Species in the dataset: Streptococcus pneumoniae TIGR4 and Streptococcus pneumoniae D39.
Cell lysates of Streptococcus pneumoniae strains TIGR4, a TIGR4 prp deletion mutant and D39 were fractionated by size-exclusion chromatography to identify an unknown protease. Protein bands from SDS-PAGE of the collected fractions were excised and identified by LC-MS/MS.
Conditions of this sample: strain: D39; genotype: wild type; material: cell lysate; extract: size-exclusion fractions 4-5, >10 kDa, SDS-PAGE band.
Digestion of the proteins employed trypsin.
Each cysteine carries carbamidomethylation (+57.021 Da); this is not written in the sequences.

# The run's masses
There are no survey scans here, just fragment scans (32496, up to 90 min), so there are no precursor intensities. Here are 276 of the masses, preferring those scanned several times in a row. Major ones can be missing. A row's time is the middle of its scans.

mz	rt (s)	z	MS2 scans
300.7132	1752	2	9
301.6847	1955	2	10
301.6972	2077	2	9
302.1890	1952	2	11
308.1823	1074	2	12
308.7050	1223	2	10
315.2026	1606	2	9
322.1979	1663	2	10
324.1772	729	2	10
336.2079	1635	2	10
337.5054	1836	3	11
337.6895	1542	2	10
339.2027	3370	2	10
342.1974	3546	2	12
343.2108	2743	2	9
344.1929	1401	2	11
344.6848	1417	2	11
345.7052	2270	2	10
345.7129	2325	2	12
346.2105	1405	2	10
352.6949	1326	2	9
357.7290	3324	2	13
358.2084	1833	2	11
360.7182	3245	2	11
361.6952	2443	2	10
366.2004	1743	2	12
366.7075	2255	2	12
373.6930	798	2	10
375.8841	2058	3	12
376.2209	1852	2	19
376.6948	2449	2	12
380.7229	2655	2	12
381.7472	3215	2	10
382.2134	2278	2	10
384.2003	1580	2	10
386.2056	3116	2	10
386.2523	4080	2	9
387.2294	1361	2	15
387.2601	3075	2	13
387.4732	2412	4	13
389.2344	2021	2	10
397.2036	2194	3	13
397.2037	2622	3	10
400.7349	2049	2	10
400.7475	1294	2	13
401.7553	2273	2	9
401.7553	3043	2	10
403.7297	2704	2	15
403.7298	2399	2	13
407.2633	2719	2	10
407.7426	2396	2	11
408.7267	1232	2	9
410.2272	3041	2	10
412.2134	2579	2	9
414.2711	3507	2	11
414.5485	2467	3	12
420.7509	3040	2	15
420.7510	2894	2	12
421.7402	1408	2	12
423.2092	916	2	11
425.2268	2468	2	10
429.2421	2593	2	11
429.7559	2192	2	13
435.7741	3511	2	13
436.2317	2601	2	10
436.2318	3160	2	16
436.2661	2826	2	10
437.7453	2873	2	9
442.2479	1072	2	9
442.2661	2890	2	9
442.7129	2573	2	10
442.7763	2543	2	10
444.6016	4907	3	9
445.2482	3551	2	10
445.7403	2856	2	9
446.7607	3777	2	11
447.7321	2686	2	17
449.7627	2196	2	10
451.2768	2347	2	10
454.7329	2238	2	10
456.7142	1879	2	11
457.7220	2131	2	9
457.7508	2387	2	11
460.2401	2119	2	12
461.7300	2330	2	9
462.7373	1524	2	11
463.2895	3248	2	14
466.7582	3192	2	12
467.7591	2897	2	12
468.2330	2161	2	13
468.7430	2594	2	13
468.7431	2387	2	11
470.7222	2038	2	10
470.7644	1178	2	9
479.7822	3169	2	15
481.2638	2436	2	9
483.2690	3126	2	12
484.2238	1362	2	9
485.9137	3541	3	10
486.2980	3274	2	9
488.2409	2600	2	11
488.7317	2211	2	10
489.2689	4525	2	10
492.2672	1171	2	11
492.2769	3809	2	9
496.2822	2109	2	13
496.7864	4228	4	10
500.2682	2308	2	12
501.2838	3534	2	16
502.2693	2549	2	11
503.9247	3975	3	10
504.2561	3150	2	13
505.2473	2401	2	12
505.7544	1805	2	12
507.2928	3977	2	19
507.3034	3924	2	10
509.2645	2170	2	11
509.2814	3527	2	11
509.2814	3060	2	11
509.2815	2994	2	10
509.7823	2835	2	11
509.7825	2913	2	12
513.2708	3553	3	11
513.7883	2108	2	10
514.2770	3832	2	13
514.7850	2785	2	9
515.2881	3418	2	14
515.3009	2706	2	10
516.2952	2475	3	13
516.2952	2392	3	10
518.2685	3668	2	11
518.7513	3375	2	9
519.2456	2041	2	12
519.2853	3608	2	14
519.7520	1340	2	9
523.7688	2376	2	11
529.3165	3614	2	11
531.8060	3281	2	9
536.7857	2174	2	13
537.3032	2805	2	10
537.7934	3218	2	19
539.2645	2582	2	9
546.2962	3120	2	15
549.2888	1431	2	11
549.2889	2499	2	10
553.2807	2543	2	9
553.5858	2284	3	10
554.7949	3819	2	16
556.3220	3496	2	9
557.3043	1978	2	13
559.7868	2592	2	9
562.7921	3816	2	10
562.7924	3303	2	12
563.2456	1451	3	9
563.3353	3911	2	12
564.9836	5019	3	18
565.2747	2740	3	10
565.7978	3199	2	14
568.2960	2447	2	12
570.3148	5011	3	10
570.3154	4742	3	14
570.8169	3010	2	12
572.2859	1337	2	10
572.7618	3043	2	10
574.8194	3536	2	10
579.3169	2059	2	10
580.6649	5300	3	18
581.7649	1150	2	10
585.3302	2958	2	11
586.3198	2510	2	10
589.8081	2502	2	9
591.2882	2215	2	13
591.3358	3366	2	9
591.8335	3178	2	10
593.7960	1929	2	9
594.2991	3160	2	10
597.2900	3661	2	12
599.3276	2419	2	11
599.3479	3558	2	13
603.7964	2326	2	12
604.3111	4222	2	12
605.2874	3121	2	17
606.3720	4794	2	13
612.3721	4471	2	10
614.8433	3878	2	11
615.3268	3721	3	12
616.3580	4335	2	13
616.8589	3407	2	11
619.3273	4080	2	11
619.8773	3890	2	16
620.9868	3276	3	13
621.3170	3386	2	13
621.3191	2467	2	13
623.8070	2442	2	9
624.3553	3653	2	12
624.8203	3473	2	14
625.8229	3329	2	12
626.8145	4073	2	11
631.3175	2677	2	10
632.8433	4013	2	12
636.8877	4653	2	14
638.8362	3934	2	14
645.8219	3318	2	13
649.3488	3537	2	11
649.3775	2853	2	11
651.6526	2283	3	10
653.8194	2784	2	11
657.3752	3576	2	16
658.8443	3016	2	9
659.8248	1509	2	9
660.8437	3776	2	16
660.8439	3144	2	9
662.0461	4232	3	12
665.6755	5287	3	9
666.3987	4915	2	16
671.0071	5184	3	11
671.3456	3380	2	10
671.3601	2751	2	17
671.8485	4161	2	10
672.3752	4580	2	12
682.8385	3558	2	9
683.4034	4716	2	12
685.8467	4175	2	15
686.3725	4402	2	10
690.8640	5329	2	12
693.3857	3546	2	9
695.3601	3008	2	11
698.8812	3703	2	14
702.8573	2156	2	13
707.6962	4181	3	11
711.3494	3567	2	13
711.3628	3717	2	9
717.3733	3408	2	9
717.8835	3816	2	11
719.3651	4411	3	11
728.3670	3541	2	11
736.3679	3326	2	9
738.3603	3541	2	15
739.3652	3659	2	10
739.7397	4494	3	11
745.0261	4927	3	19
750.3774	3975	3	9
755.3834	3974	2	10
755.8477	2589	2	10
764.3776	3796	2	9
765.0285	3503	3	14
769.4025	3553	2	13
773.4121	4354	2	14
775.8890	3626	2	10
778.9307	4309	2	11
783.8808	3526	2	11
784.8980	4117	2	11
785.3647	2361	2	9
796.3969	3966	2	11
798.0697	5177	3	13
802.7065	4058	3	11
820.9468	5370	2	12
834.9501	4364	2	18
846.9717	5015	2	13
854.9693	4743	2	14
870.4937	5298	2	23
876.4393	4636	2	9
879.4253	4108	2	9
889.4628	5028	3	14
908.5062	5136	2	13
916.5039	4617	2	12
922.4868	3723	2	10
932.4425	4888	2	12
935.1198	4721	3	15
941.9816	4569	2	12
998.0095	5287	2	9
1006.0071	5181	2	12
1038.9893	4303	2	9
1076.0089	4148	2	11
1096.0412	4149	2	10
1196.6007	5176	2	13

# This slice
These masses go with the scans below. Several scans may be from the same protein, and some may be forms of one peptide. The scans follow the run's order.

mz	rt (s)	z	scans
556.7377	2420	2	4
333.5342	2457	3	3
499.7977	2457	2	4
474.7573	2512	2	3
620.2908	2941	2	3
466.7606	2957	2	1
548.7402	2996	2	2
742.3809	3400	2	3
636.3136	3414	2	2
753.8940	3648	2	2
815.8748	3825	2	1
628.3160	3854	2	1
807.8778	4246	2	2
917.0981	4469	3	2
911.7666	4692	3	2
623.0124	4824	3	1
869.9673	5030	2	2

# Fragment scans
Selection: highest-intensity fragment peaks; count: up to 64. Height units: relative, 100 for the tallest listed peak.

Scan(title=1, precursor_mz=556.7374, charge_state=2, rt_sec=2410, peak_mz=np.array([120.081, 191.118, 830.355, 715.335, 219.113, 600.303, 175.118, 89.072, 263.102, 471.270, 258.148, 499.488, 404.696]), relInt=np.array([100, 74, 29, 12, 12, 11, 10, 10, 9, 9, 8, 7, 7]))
Annotation: 175.118 y1 +R, 219.113 b2 +AF, 471.270 y4-CH4SO, 715.335 y6-CH4SO, 191.118 a2, 263.102 internal-FD, 120.081 Imm-F
Sequence: AFDDENVM[Oxidation]R
Estimated probability: 90%
Source protein: Ribosome-binding ATPase YchF (ychF, A0A0H2ZP25)

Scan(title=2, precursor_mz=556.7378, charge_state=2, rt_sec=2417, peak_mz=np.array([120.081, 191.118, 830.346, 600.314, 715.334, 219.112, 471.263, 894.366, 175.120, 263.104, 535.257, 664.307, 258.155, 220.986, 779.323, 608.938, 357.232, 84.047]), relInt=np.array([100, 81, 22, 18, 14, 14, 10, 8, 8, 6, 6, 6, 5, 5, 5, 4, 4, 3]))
Annotation: 175.120 y1 +R, 535.257 y4 +NVM[Oxidation], 664.307 y5 +E, 779.323 y6 +D, 894.366 y7 +D, 219.112 b2 +AF, 258.155 y2-CH4SO, 471.263 y4-CH4SO, 715.334 y6-CH4SO, 191.118 a2, 263.104 internal-FD, 120.081 Imm-F
Sequence: AFDDENVM[Oxidation]R
Estimated probability: 99%
Source protein: Ribosome-binding ATPase YchF (ychF, A0A0H2ZP25)

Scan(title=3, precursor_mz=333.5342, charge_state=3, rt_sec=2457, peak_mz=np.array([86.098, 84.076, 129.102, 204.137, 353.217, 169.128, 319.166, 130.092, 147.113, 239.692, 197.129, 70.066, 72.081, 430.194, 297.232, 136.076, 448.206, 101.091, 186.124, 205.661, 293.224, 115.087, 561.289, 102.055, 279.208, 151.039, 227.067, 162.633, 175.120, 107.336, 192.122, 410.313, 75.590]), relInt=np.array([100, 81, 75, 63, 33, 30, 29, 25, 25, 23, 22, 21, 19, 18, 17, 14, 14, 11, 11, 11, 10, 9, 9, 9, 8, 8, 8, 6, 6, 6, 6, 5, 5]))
Annotation: 147.113 y1 +K, 204.137 y2 +G, 319.166 y3 +D, 448.206 y4 +E, 561.289 y5 +L, 129.102 y1-H2O, 186.124 y2-H2O, 430.194 y4-H2O, 197.129 internal-PV, 70.066 Imm-P, 72.081 Imm-V, 86.098 Imm-L/I, 102.055 Imm-E
Sequence: IKPVLEDGK
Estimated probability: 99%
Source protein: Ribosome-binding ATPase YchF (ychF, A0A0H2ZP25)

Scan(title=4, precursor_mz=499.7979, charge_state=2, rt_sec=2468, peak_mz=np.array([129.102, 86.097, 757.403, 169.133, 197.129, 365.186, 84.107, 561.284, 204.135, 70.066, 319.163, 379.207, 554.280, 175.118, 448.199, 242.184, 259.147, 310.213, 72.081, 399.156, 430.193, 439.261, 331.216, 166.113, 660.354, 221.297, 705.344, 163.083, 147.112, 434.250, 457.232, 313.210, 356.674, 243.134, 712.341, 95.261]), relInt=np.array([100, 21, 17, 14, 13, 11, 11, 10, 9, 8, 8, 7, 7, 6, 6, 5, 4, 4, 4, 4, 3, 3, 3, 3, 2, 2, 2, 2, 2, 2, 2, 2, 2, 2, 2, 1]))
The same neutral mass as scan 3, at another charge and at about the same time. Shared peaks include that scan's y1, y2, y3, y4 and y5.
Annotation: 147.112 y1 +K, 204.135 y2 +G, 319.163 y3 +D, 448.199 y4 +E, 561.284 y5 +L, 660.354 y6 +V, 757.403 y7 +P, 379.207 y7++, 242.184 b2 +IK, 129.102 y1-H2O, 430.193 y4-H2O, 434.250 y8-H2O++, 310.213 internal-PVL, 554.280 internal-PVLED, 70.066 Imm-P, 72.081 Imm-V, 86.097 Imm-L/I
Sequence: IKPVLEDGK
Estimated probability: 99%
Source protein: Ribosome-binding ATPase YchF (ychF, A0A0H2ZP25)

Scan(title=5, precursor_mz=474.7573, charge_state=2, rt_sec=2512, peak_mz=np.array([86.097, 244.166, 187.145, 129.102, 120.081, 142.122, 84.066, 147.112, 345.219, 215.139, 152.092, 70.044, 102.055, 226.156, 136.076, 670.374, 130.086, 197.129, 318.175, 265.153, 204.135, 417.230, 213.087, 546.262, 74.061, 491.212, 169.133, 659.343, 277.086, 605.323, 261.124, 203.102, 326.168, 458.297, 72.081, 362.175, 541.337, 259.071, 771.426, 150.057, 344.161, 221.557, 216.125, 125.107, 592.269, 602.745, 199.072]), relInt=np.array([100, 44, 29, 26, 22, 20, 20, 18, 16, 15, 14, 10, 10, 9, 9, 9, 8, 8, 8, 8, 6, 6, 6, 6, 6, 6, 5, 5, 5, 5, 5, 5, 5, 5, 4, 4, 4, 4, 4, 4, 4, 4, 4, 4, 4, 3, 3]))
Annotation: 147.112 y1 +K, 244.166 y2 +P, 345.219 y3 +T, 458.297 y4 +I, 605.323 y5 +M[Oxidation], 215.139 b2 +LT, 491.212 b4 +EM[Oxidation], 129.102 y1-H2O, 130.086 y1-NH3, 226.156 y2-H2O, 541.337 y5-CH4SO, 670.374 y6-CH4SO, 771.426 y7-CH4SO, 197.129 b2-H2O, 326.168 b3-H2O, 187.145 a2, 261.124 internal-M[Oxidation]I, 277.086 internal-EM[Oxidation], 344.161 internal-M[Oxidation]IT-H2O, 362.175 internal-M[Oxidation]IT, 74.061 Imm-T, 86.097 Imm-L/I, 102.055 Imm-E
Sequence: LTEM[Oxidation]ITPK
Estimated probability: 99%
Source protein: Ribosome-binding ATPase YchF (ychF, A0A0H2ZP25)

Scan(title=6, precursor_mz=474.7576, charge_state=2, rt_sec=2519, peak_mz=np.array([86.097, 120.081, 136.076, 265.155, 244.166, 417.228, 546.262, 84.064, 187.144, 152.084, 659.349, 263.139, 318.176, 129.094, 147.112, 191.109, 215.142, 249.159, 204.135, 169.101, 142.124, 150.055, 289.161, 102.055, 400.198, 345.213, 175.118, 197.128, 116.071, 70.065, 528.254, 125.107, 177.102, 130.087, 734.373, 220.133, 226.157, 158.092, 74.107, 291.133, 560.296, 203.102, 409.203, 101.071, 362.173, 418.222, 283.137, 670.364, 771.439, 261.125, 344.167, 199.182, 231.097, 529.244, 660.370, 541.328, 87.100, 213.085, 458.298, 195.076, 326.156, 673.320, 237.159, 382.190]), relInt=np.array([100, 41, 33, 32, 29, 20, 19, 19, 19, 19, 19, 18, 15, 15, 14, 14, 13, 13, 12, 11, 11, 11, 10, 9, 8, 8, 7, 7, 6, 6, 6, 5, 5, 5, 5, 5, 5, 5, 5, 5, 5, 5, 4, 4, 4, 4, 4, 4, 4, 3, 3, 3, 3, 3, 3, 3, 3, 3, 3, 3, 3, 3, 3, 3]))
The same precursor as scan 5 and at about the same time. The peaks in common include that scan's b2, y1, y2, y3 and y4.
Annotation: 147.112 y1 +K, 244.166 y2 +P, 345.213 y3 +T, 458.298 y4 +I, 734.373 y6 +EM[Oxidation], 418.222 y7++ +T, 215.142 b2 +LT, 130.087 y1-NH3, 226.157 y2-H2O, 409.203 y7-H2O++, 197.128 b2-H2O, 187.144 a2, 344.167 internal-M[Oxidation]IT-H2O, 362.173 internal-M[Oxidation]IT, 70.065 Imm-P, 86.097 Imm-L/I, 102.055 Imm-E, 87.100 Imm-L/I iso1
Sequence: LTEM[Oxidation]ITPK
Estimated probability: 99%
Source protein: Ribosome-binding ATPase YchF (ychF, A0A0H2ZP25)

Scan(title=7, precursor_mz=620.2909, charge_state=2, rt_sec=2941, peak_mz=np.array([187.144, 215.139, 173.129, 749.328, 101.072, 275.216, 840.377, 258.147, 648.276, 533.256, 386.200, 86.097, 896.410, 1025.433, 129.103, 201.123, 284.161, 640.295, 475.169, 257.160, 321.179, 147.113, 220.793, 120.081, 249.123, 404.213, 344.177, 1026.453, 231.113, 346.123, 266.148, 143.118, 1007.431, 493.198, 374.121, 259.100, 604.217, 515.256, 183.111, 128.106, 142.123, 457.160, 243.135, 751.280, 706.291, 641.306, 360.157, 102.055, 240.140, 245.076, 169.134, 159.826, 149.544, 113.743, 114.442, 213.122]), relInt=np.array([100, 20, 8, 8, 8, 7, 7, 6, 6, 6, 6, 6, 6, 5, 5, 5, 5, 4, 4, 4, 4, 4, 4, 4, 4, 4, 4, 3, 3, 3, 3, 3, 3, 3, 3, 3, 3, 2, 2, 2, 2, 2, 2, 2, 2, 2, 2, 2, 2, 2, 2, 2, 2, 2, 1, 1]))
Annotation: 147.113 y1 +K, 404.213 y3 +EQ, 533.256 y4 +E, 648.276 y5 +D, 749.328 y6 +T, 896.410 y7 +F, 1025.433 y8 +E, 215.139 b2 +TI, 344.177 b3 +E, 129.103 y1-H2O, 257.160 y2-H2O, 258.147 y2-NH3, 386.200 y3-H2O, 515.256 y4-H2O, 1007.431 y8-H2O, 187.144 a2, 231.113 internal-FT-H2O, 243.135 internal-IE, 245.076 internal-DE, 249.123 internal-FT, 346.123 internal-TDE, 374.121 internal-DEE, 475.169 internal-TDEE, 86.097 Imm-L/I, 101.072 Imm-Q, 102.055 Imm-E, 120.081 Imm-F
Sequence: TIEFTDEEQK
Estimated probability: 99%
Source protein: Ribosome-binding ATPase YchF (ychF, A0A0H2ZP25)

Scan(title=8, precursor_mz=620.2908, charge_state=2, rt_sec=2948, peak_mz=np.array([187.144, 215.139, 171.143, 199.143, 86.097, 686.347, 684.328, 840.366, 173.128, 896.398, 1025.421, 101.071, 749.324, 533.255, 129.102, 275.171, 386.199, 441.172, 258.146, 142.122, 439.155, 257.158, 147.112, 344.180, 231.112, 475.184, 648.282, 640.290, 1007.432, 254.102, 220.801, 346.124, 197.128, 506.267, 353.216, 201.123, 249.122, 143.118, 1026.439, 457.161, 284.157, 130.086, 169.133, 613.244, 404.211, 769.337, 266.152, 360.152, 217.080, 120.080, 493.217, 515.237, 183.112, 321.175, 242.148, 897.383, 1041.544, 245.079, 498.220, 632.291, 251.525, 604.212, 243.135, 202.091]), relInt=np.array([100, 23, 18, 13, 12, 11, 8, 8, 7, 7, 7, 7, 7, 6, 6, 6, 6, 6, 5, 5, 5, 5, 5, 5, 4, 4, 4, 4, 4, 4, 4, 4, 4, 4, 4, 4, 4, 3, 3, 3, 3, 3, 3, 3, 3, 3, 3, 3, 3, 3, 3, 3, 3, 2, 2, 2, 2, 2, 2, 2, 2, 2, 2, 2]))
The same precursor as scan 7 and at about the same time. Shared peaks include that scan's b2, b3, y1, y3, y4, y5, y6 and y7.
Annotation: 147.112 y1 +K, 275.171 y2 +Q, 404.211 y3 +E, 533.255 y4 +E, 648.282 y5 +D, 749.324 y6 +T, 896.398 y7 +F, 215.139 b2 +TI, 344.180 b3 +E, 129.102 y1-H2O, 130.086 y1-NH3, 257.158 y2-H2O, 258.146 y2-NH3, 386.199 y3-H2O, 515.237 y4-H2O, 1007.432 y8-H2O, 197.128 b2-H2O, 187.144 a2, 217.080 internal-TD, 231.112 internal-FT-H2O, 243.135 internal-IE, 249.122 internal-FT, 346.124 internal-TDE, 86.097 Imm-L/I, 101.071 Imm-Q, 120.080 Imm-F
Sequence: TIEFTDEEQK
Estimated probability: 99%
Source protein: Ribosome-binding ATPase YchF (ychF, A0A0H2ZP25)

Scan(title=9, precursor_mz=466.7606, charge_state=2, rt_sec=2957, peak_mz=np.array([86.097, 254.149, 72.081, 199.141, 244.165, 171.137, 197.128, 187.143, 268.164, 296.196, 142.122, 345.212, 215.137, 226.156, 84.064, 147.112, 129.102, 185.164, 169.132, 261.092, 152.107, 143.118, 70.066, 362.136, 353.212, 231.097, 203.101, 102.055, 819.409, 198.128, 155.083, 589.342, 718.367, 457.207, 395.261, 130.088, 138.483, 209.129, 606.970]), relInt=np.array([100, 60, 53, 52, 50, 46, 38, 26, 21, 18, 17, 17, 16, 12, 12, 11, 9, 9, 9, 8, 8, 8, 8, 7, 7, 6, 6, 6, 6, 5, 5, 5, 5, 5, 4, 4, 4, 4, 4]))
Against scan 5, the neutral mass is about 15.99 Da lighter. Recurring here: scan 5's b2, y1, y2 and y3. Moved by the same mass: that scan's y5 to 589.342.
Annotation: 147.112 y1 +K, 244.165 y2 +P, 345.212 y3 +T, 589.342 y5 +MI, 718.367 y6 +E, 215.137 b2 +LT, 129.102 y1-H2O, 130.088 y1-NH3, 226.156 y2-H2O, 197.128 b2-H2O, 457.207 b4-H2O, 187.143 a2, 203.101 internal-TE-CO, 231.097 internal-TE, 261.092 internal-EM, 362.136 internal-TEM, 70.066 Imm-P, 86.097 Imm-L/I, 102.055 Imm-E
Sequence: LTEMITPK
Estimated probability: 99%
Source protein: Ribosome-binding ATPase YchF (ychF, A0A0H2ZP25)

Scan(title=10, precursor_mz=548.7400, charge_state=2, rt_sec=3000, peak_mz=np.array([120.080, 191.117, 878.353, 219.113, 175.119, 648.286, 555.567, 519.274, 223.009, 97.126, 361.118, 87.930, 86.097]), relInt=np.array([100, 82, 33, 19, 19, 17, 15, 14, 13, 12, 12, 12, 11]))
Relative to scan 2, the neutral mass is about 16.00 Da lighter. Recurring here: that scan's b2 and y1. Moved by the same mass: that scan's y4 to 519.274, y7 to 878.353.
Annotation: 175.119 y1 +R, 519.274 y4 +NVM, 878.353 y7 +DDE, 219.113 b2 +AF, 191.117 a2, 120.080 Imm-F
Sequence: AFDDENVMR
Estimated probability: 90%
Source protein: Ribosome-binding ATPase YchF (ychF, A0A0H2ZP25)

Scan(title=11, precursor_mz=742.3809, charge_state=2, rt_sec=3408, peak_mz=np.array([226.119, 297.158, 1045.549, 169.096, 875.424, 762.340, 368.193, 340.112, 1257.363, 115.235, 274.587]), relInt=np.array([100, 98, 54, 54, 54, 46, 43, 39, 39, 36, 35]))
Annotation: 762.340 y6, 875.424 y7 +I, 1045.549 y9 +GI, 169.096 b2 +AP, 297.158 b3 +Q, 368.193 b4 +A, 226.119 internal-PQ
Sequence: APQAAGIIHSDFEK
Estimated probability: 90%
Source protein: Ribosome-binding ATPase YchF (ychF, A0A0H2ZP25)

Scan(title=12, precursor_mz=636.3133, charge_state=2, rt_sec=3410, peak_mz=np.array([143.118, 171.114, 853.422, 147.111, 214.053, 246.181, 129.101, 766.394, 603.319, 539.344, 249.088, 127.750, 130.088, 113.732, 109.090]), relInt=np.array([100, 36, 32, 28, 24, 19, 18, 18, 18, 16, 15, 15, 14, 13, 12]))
Annotation: 147.111 y1 +K, 246.181 y2 +V, 603.319 y5 +EDL, 766.394 y6 +Y, 853.422 y7 +S, 171.114 b2 +AV, 129.101 y1-H2O, 130.088 y1-NH3, 143.118 a2, 249.088 internal-TM[Oxidation]
Sequence: AVTM[Oxidation]SYEDLVK
Estimated probability: 99%
Source protein: Ribosome-binding ATPase YchF (ychF, A0A0H2ZP25)

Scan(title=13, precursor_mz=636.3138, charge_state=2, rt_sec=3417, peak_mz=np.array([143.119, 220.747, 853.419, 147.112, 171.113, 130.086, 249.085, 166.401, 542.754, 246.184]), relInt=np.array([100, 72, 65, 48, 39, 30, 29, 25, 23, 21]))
Same precursor as scan 12 and at about the same time. The peaks in common include scan 12's b2, y1, y2 and y7.
Annotation: 147.112 y1 +K, 246.184 y2 +V, 853.419 y7, 171.113 b2 +AV, 130.086 y1-NH3, 542.754 y9-NH3++, 143.119 a2
Sequence: AVTM[Oxidation]SYEDLVK
Estimated probability: 90%
Source protein: Ribosome-binding ATPase YchF (ychF, A0A0H2ZP25)

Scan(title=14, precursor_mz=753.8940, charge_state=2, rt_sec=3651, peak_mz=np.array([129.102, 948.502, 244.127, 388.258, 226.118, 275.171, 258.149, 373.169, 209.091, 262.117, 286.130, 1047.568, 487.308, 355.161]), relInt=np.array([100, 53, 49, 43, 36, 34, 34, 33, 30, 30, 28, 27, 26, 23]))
Annotation: 275.171 y2 +QK, 388.258 y3 +L, 948.502 y8, 1047.568 y9 +V, 244.127 b2 +DK, 373.169 b3 +E, 129.102 y1-H2O, 258.149 y2-NH3, 226.118 b2-H2O, 355.161 b3-H2O, 262.117 internal-FN
Sequence: DKESVAEFNVLQK
Estimated probability: 99%
Source protein: Ribosome-binding ATPase YchF (ychF, A0A0H2ZP25)

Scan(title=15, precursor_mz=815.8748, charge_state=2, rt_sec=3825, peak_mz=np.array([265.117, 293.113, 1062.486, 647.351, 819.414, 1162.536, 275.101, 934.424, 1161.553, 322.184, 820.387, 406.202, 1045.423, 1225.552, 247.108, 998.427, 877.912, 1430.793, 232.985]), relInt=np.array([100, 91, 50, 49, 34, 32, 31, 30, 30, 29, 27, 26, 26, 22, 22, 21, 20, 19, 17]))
Annotation: 322.184 y2 +FR, 998.427 y8, 1225.552 y10 +VQ, 293.113 b2 +EY, 406.202 b3 +I, 647.351 y5-CH4SO, 934.424 y8-CH4SO, 1062.486 y9-CH4SO, 1161.553 y10-CH4SO, 275.101 b2-H2O, 265.117 a2
Sequence: EYIVQDGDIM[Oxidation]EFR
Estimated probability: 90%
Source protein: Ribosome-binding ATPase YchF (ychF, A0A0H2ZP25)

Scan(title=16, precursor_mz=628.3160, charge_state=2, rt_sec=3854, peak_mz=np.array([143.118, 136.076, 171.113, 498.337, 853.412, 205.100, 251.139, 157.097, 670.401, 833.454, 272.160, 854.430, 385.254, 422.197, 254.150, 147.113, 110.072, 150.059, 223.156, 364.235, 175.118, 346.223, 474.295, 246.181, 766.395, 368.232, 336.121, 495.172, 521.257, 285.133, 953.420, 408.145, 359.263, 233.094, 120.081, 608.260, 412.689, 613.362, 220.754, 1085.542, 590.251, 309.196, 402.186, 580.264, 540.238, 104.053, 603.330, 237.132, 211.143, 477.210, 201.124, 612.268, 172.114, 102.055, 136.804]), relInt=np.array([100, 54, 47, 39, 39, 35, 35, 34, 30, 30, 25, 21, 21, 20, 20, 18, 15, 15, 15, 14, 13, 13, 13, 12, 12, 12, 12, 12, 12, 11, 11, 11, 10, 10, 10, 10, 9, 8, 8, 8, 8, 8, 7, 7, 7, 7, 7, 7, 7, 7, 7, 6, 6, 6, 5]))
Against scan 12, the neutral mass is about 15.99 Da lighter. The peaks in common include scan 12's b2, y1, y2, y5 and y6.
Annotation: 147.113 y1 +K, 246.181 y2 +V, 359.263 y3 +L, 474.295 y4 +D, 603.330 y5 +E, 766.395 y6 +Y, 171.113 b2 +AV, 272.160 b3 +T, 254.150 b3-H2O, 143.118 a2, 495.172 internal-SYED, 102.055 Imm-E, 104.053 Imm-M, 136.076 Imm-Y
Sequence: AVTMSYEDLVK
Estimated probability: 99%
Source protein: Ribosome-binding ATPase YchF (ychF, A0A0H2ZP25)
Likely co-fragmented peptide: FHHVSTDEVYGDLPLR, charge 3, m/z 628.98; its peaks: 175.118 y1, 285.133 b2, 385.254 y3, 498.337 y4, 613.362 y5, 833.454 y7

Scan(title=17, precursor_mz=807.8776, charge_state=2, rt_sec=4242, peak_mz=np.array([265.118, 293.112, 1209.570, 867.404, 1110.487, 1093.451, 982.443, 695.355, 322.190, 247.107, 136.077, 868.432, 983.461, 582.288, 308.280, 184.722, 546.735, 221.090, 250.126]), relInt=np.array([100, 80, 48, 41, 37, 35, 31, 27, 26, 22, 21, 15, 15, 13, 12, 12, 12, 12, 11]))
Compared with scan 15, this peptide measures about 15.99 Da lighter. Recurring here: scan 15's b2 and y2. Shifted by that mass: scan 15's y8 to 982.443, y10 to 1209.570.
Annotation: 322.190 y2 +FR, 695.355 y5 +IME, 867.404 y7 +GD, 982.443 y8 +D, 1110.487 y9 +Q, 1209.570 y10 +V, 293.112 b2 +EY, 1093.451 y9-NH3, 546.735 y9-H2O++, 265.118 a2, 136.077 Imm-Y
Sequence: EYIVQDGDIMEFR
Estimated probability: 99%
Source protein: Ribosome-binding ATPase YchF (ychF, A0A0H2ZP25)

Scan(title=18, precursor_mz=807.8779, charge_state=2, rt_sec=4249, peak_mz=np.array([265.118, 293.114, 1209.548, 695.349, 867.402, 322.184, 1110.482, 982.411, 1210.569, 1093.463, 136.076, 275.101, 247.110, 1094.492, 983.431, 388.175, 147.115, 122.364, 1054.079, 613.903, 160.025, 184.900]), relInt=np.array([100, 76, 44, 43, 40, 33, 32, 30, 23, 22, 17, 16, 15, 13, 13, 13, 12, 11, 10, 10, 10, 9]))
Same precursor as scan 17 and at about the same time. Shared peaks include scan 17's b2, y2, y5, y7, y9 and y10.
Annotation: 322.184 y2 +FR, 695.349 y5 +IME, 867.402 y7 +GD, 982.411 y8 +D, 1110.482 y9 +Q, 1209.548 y10 +V, 293.114 b2 +EY, 1093.463 y9-NH3, 275.101 b2-H2O, 265.118 a2, 136.076 Imm-Y
Sequence: EYIVQDGDIMEFR
Estimated probability: 99%
Source protein: Ribosome-binding ATPase YchF (ychF, A0A0H2ZP25)

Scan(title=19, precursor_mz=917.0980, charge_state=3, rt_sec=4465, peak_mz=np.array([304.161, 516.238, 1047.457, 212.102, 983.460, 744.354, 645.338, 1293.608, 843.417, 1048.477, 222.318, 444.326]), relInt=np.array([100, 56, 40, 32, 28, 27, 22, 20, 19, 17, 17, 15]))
Annotation: 304.161 y2 +ER, 516.238 y4 +PD, 744.354 y6 +EV, 843.417 y7 +V, 1047.457 y9 +GM[Oxidation], 212.102 internal-PN
Sequence: AGAEAANYPFATIDPNVGM[Oxidation]VEVPDER
Estimated probability: 60%
Next best: anything else, 40%
Source protein: Ribosome-binding ATPase YchF (ychF, A0A0H2ZP25), if the peptide is right

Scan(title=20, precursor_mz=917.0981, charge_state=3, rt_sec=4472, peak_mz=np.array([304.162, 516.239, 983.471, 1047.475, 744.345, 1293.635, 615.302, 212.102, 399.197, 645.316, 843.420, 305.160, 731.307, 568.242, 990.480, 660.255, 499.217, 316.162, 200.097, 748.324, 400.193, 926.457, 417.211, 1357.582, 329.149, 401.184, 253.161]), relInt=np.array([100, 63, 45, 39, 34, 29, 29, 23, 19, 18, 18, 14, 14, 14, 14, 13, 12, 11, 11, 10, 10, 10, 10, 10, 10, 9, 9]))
Annotation: 304.162 y2 +ER, 516.239 y4 +PD, 615.302 y5 +V, 744.345 y6 +E, 843.420 y7 +V, 1047.475 y9 +GM[Oxidation], 329.149 b4, 748.324 b8, 401.184 y3-H2O, 499.217 y4-NH3, 926.457 y8-CH4SO, 983.471 y9-CH4SO, 1293.635 y12-CH4SO, 568.242 b7-NH3, 731.307 b8-NH3, 212.102 internal-PN, 316.162 internal-PFA, 417.211 internal-PFAT
Sequence: AGAEAANYPFATIDPNVGM[Oxidation]VEVPDER
Estimated probability: 90%
Source protein: Ribosome-binding ATPase YchF (ychF, A0A0H2ZP25)

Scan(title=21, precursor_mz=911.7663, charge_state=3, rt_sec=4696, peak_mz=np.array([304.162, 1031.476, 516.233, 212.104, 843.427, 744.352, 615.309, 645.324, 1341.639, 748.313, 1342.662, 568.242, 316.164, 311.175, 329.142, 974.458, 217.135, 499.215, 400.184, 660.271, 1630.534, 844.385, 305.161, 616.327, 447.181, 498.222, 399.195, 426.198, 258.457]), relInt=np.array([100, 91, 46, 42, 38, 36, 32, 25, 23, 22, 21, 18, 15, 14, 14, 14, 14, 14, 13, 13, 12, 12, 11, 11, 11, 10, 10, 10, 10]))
Against scan 20, this peptide measures about 16.00 Da lighter. The peaks in common include that scan's b4, b8, y2, y4, y5, y6 and y7. Moved by the same mass: scan 20's y9 to 1031.476.
Annotation: 304.162 y2 +ER, 516.233 y4 +PD, 615.309 y5 +V, 744.352 y6 +E, 843.427 y7 +V, 974.458 y8 +M, 1031.476 y9 +G, 1341.639 y12 +PNV, 329.142 b4, 400.184 b5 +A, 748.313 b8 +ANY, 498.222 y4-H2O, 499.215 y4-NH3, 568.242 b7-NH3, 212.104 internal-PN, 316.164 internal-PFA, 426.198 internal-DPNV, 645.324 internal-PFATID
Sequence: AGAEAANYPFATIDPNVGMVEVPDER
Estimated probability: 90%
Source protein: Ribosome-binding ATPase YchF (ychF, A0A0H2ZP25)

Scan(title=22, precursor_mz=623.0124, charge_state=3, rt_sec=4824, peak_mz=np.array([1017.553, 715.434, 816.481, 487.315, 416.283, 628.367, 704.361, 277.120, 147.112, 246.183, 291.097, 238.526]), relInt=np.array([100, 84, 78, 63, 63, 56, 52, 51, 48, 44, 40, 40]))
Annotation: 147.112 y1 +K, 246.183 y2 +V, 416.283 y4 +GI, 487.315 y5 +A, 715.434 y7 +DI, 816.481 y8 +T, 628.367 b6
Sequence: KTVPTTFEFTDIAGIVK
Estimated probability: 90%
Source protein: Ribosome-binding ATPase YchF (ychF, A0A0H2ZP25)

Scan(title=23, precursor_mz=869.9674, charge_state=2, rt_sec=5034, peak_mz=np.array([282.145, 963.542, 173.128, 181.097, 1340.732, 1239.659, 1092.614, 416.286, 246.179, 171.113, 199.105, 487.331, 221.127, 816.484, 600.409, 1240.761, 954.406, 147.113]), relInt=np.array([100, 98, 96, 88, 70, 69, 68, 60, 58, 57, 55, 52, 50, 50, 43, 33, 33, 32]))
Compared with scan 22, the neutral mass is about 128.10 Da lighter. Shared peaks include scan 22's y1, y2, y4 and y8.
Annotation: 147.113 y1 +K, 246.179 y2 +V, 416.286 y4 +GI, 487.331 y5 +A, 600.409 y6 +I, 816.484 y8 +TD, 963.542 y9 +F, 1092.614 y10 +E, 1239.659 y11 +F, 1340.732 y12 +T, 173.128 a2, 171.113 internal-GI
Sequence: TVPTTFEFTDIAGIVK
Estimated probability: 99%
Source protein: Ribosome-binding ATPase YchF (ychF, A0A0H2ZP25)

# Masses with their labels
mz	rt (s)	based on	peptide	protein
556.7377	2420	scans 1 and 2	AFDDENVM[Oxidation]R	ychF
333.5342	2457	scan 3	IKPVLEDGK	ychF
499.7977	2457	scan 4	IKPVLEDGK	ychF
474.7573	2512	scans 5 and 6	LTEM[Oxidation]ITPK	ychF
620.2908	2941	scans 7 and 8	TIEFTDEEQK	ychF
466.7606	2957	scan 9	LTEMITPK	ychF
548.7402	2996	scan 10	AFDDENVMR	ychF
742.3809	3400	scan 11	APQAAGIIHSDFEK	ychF
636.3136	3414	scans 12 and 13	AVTM[Oxidation]SYEDLVK	ychF
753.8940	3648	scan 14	DKESVAEFNVLQK	ychF
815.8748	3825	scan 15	EYIVQDGDIM[Oxidation]EFR	ychF
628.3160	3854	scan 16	AVTMSYEDLVK	ychF
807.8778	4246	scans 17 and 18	EYIVQDGDIMEFR	ychF
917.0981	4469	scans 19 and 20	AGAEAANYPFATIDPNVGM[Oxidation]VEVPDER	ychF
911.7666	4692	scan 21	AGAEAANYPFATIDPNVGMVEVPDER	ychF
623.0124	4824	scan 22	KTVPTTFEFTDIAGIVK	ychF
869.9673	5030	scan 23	TVPTTFEFTDIAGIVK	ychF

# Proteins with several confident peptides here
- Scans 1, 2, 3, 4, 5, 6, 7, 8, 9, 10, 11, 12, 13, 14, 15, 16, 17, 18, 20, 21, 22 and 23: 11 peptides of Ribosome-binding ATPase YchF (ychF, A0A0H2ZP25). These scans cover residues 25-50, 54-78, 106-114, 160-181, 185-194, 309-322, 327-337 and 356-368 of its 371 residues. Scan 19 may belong here too.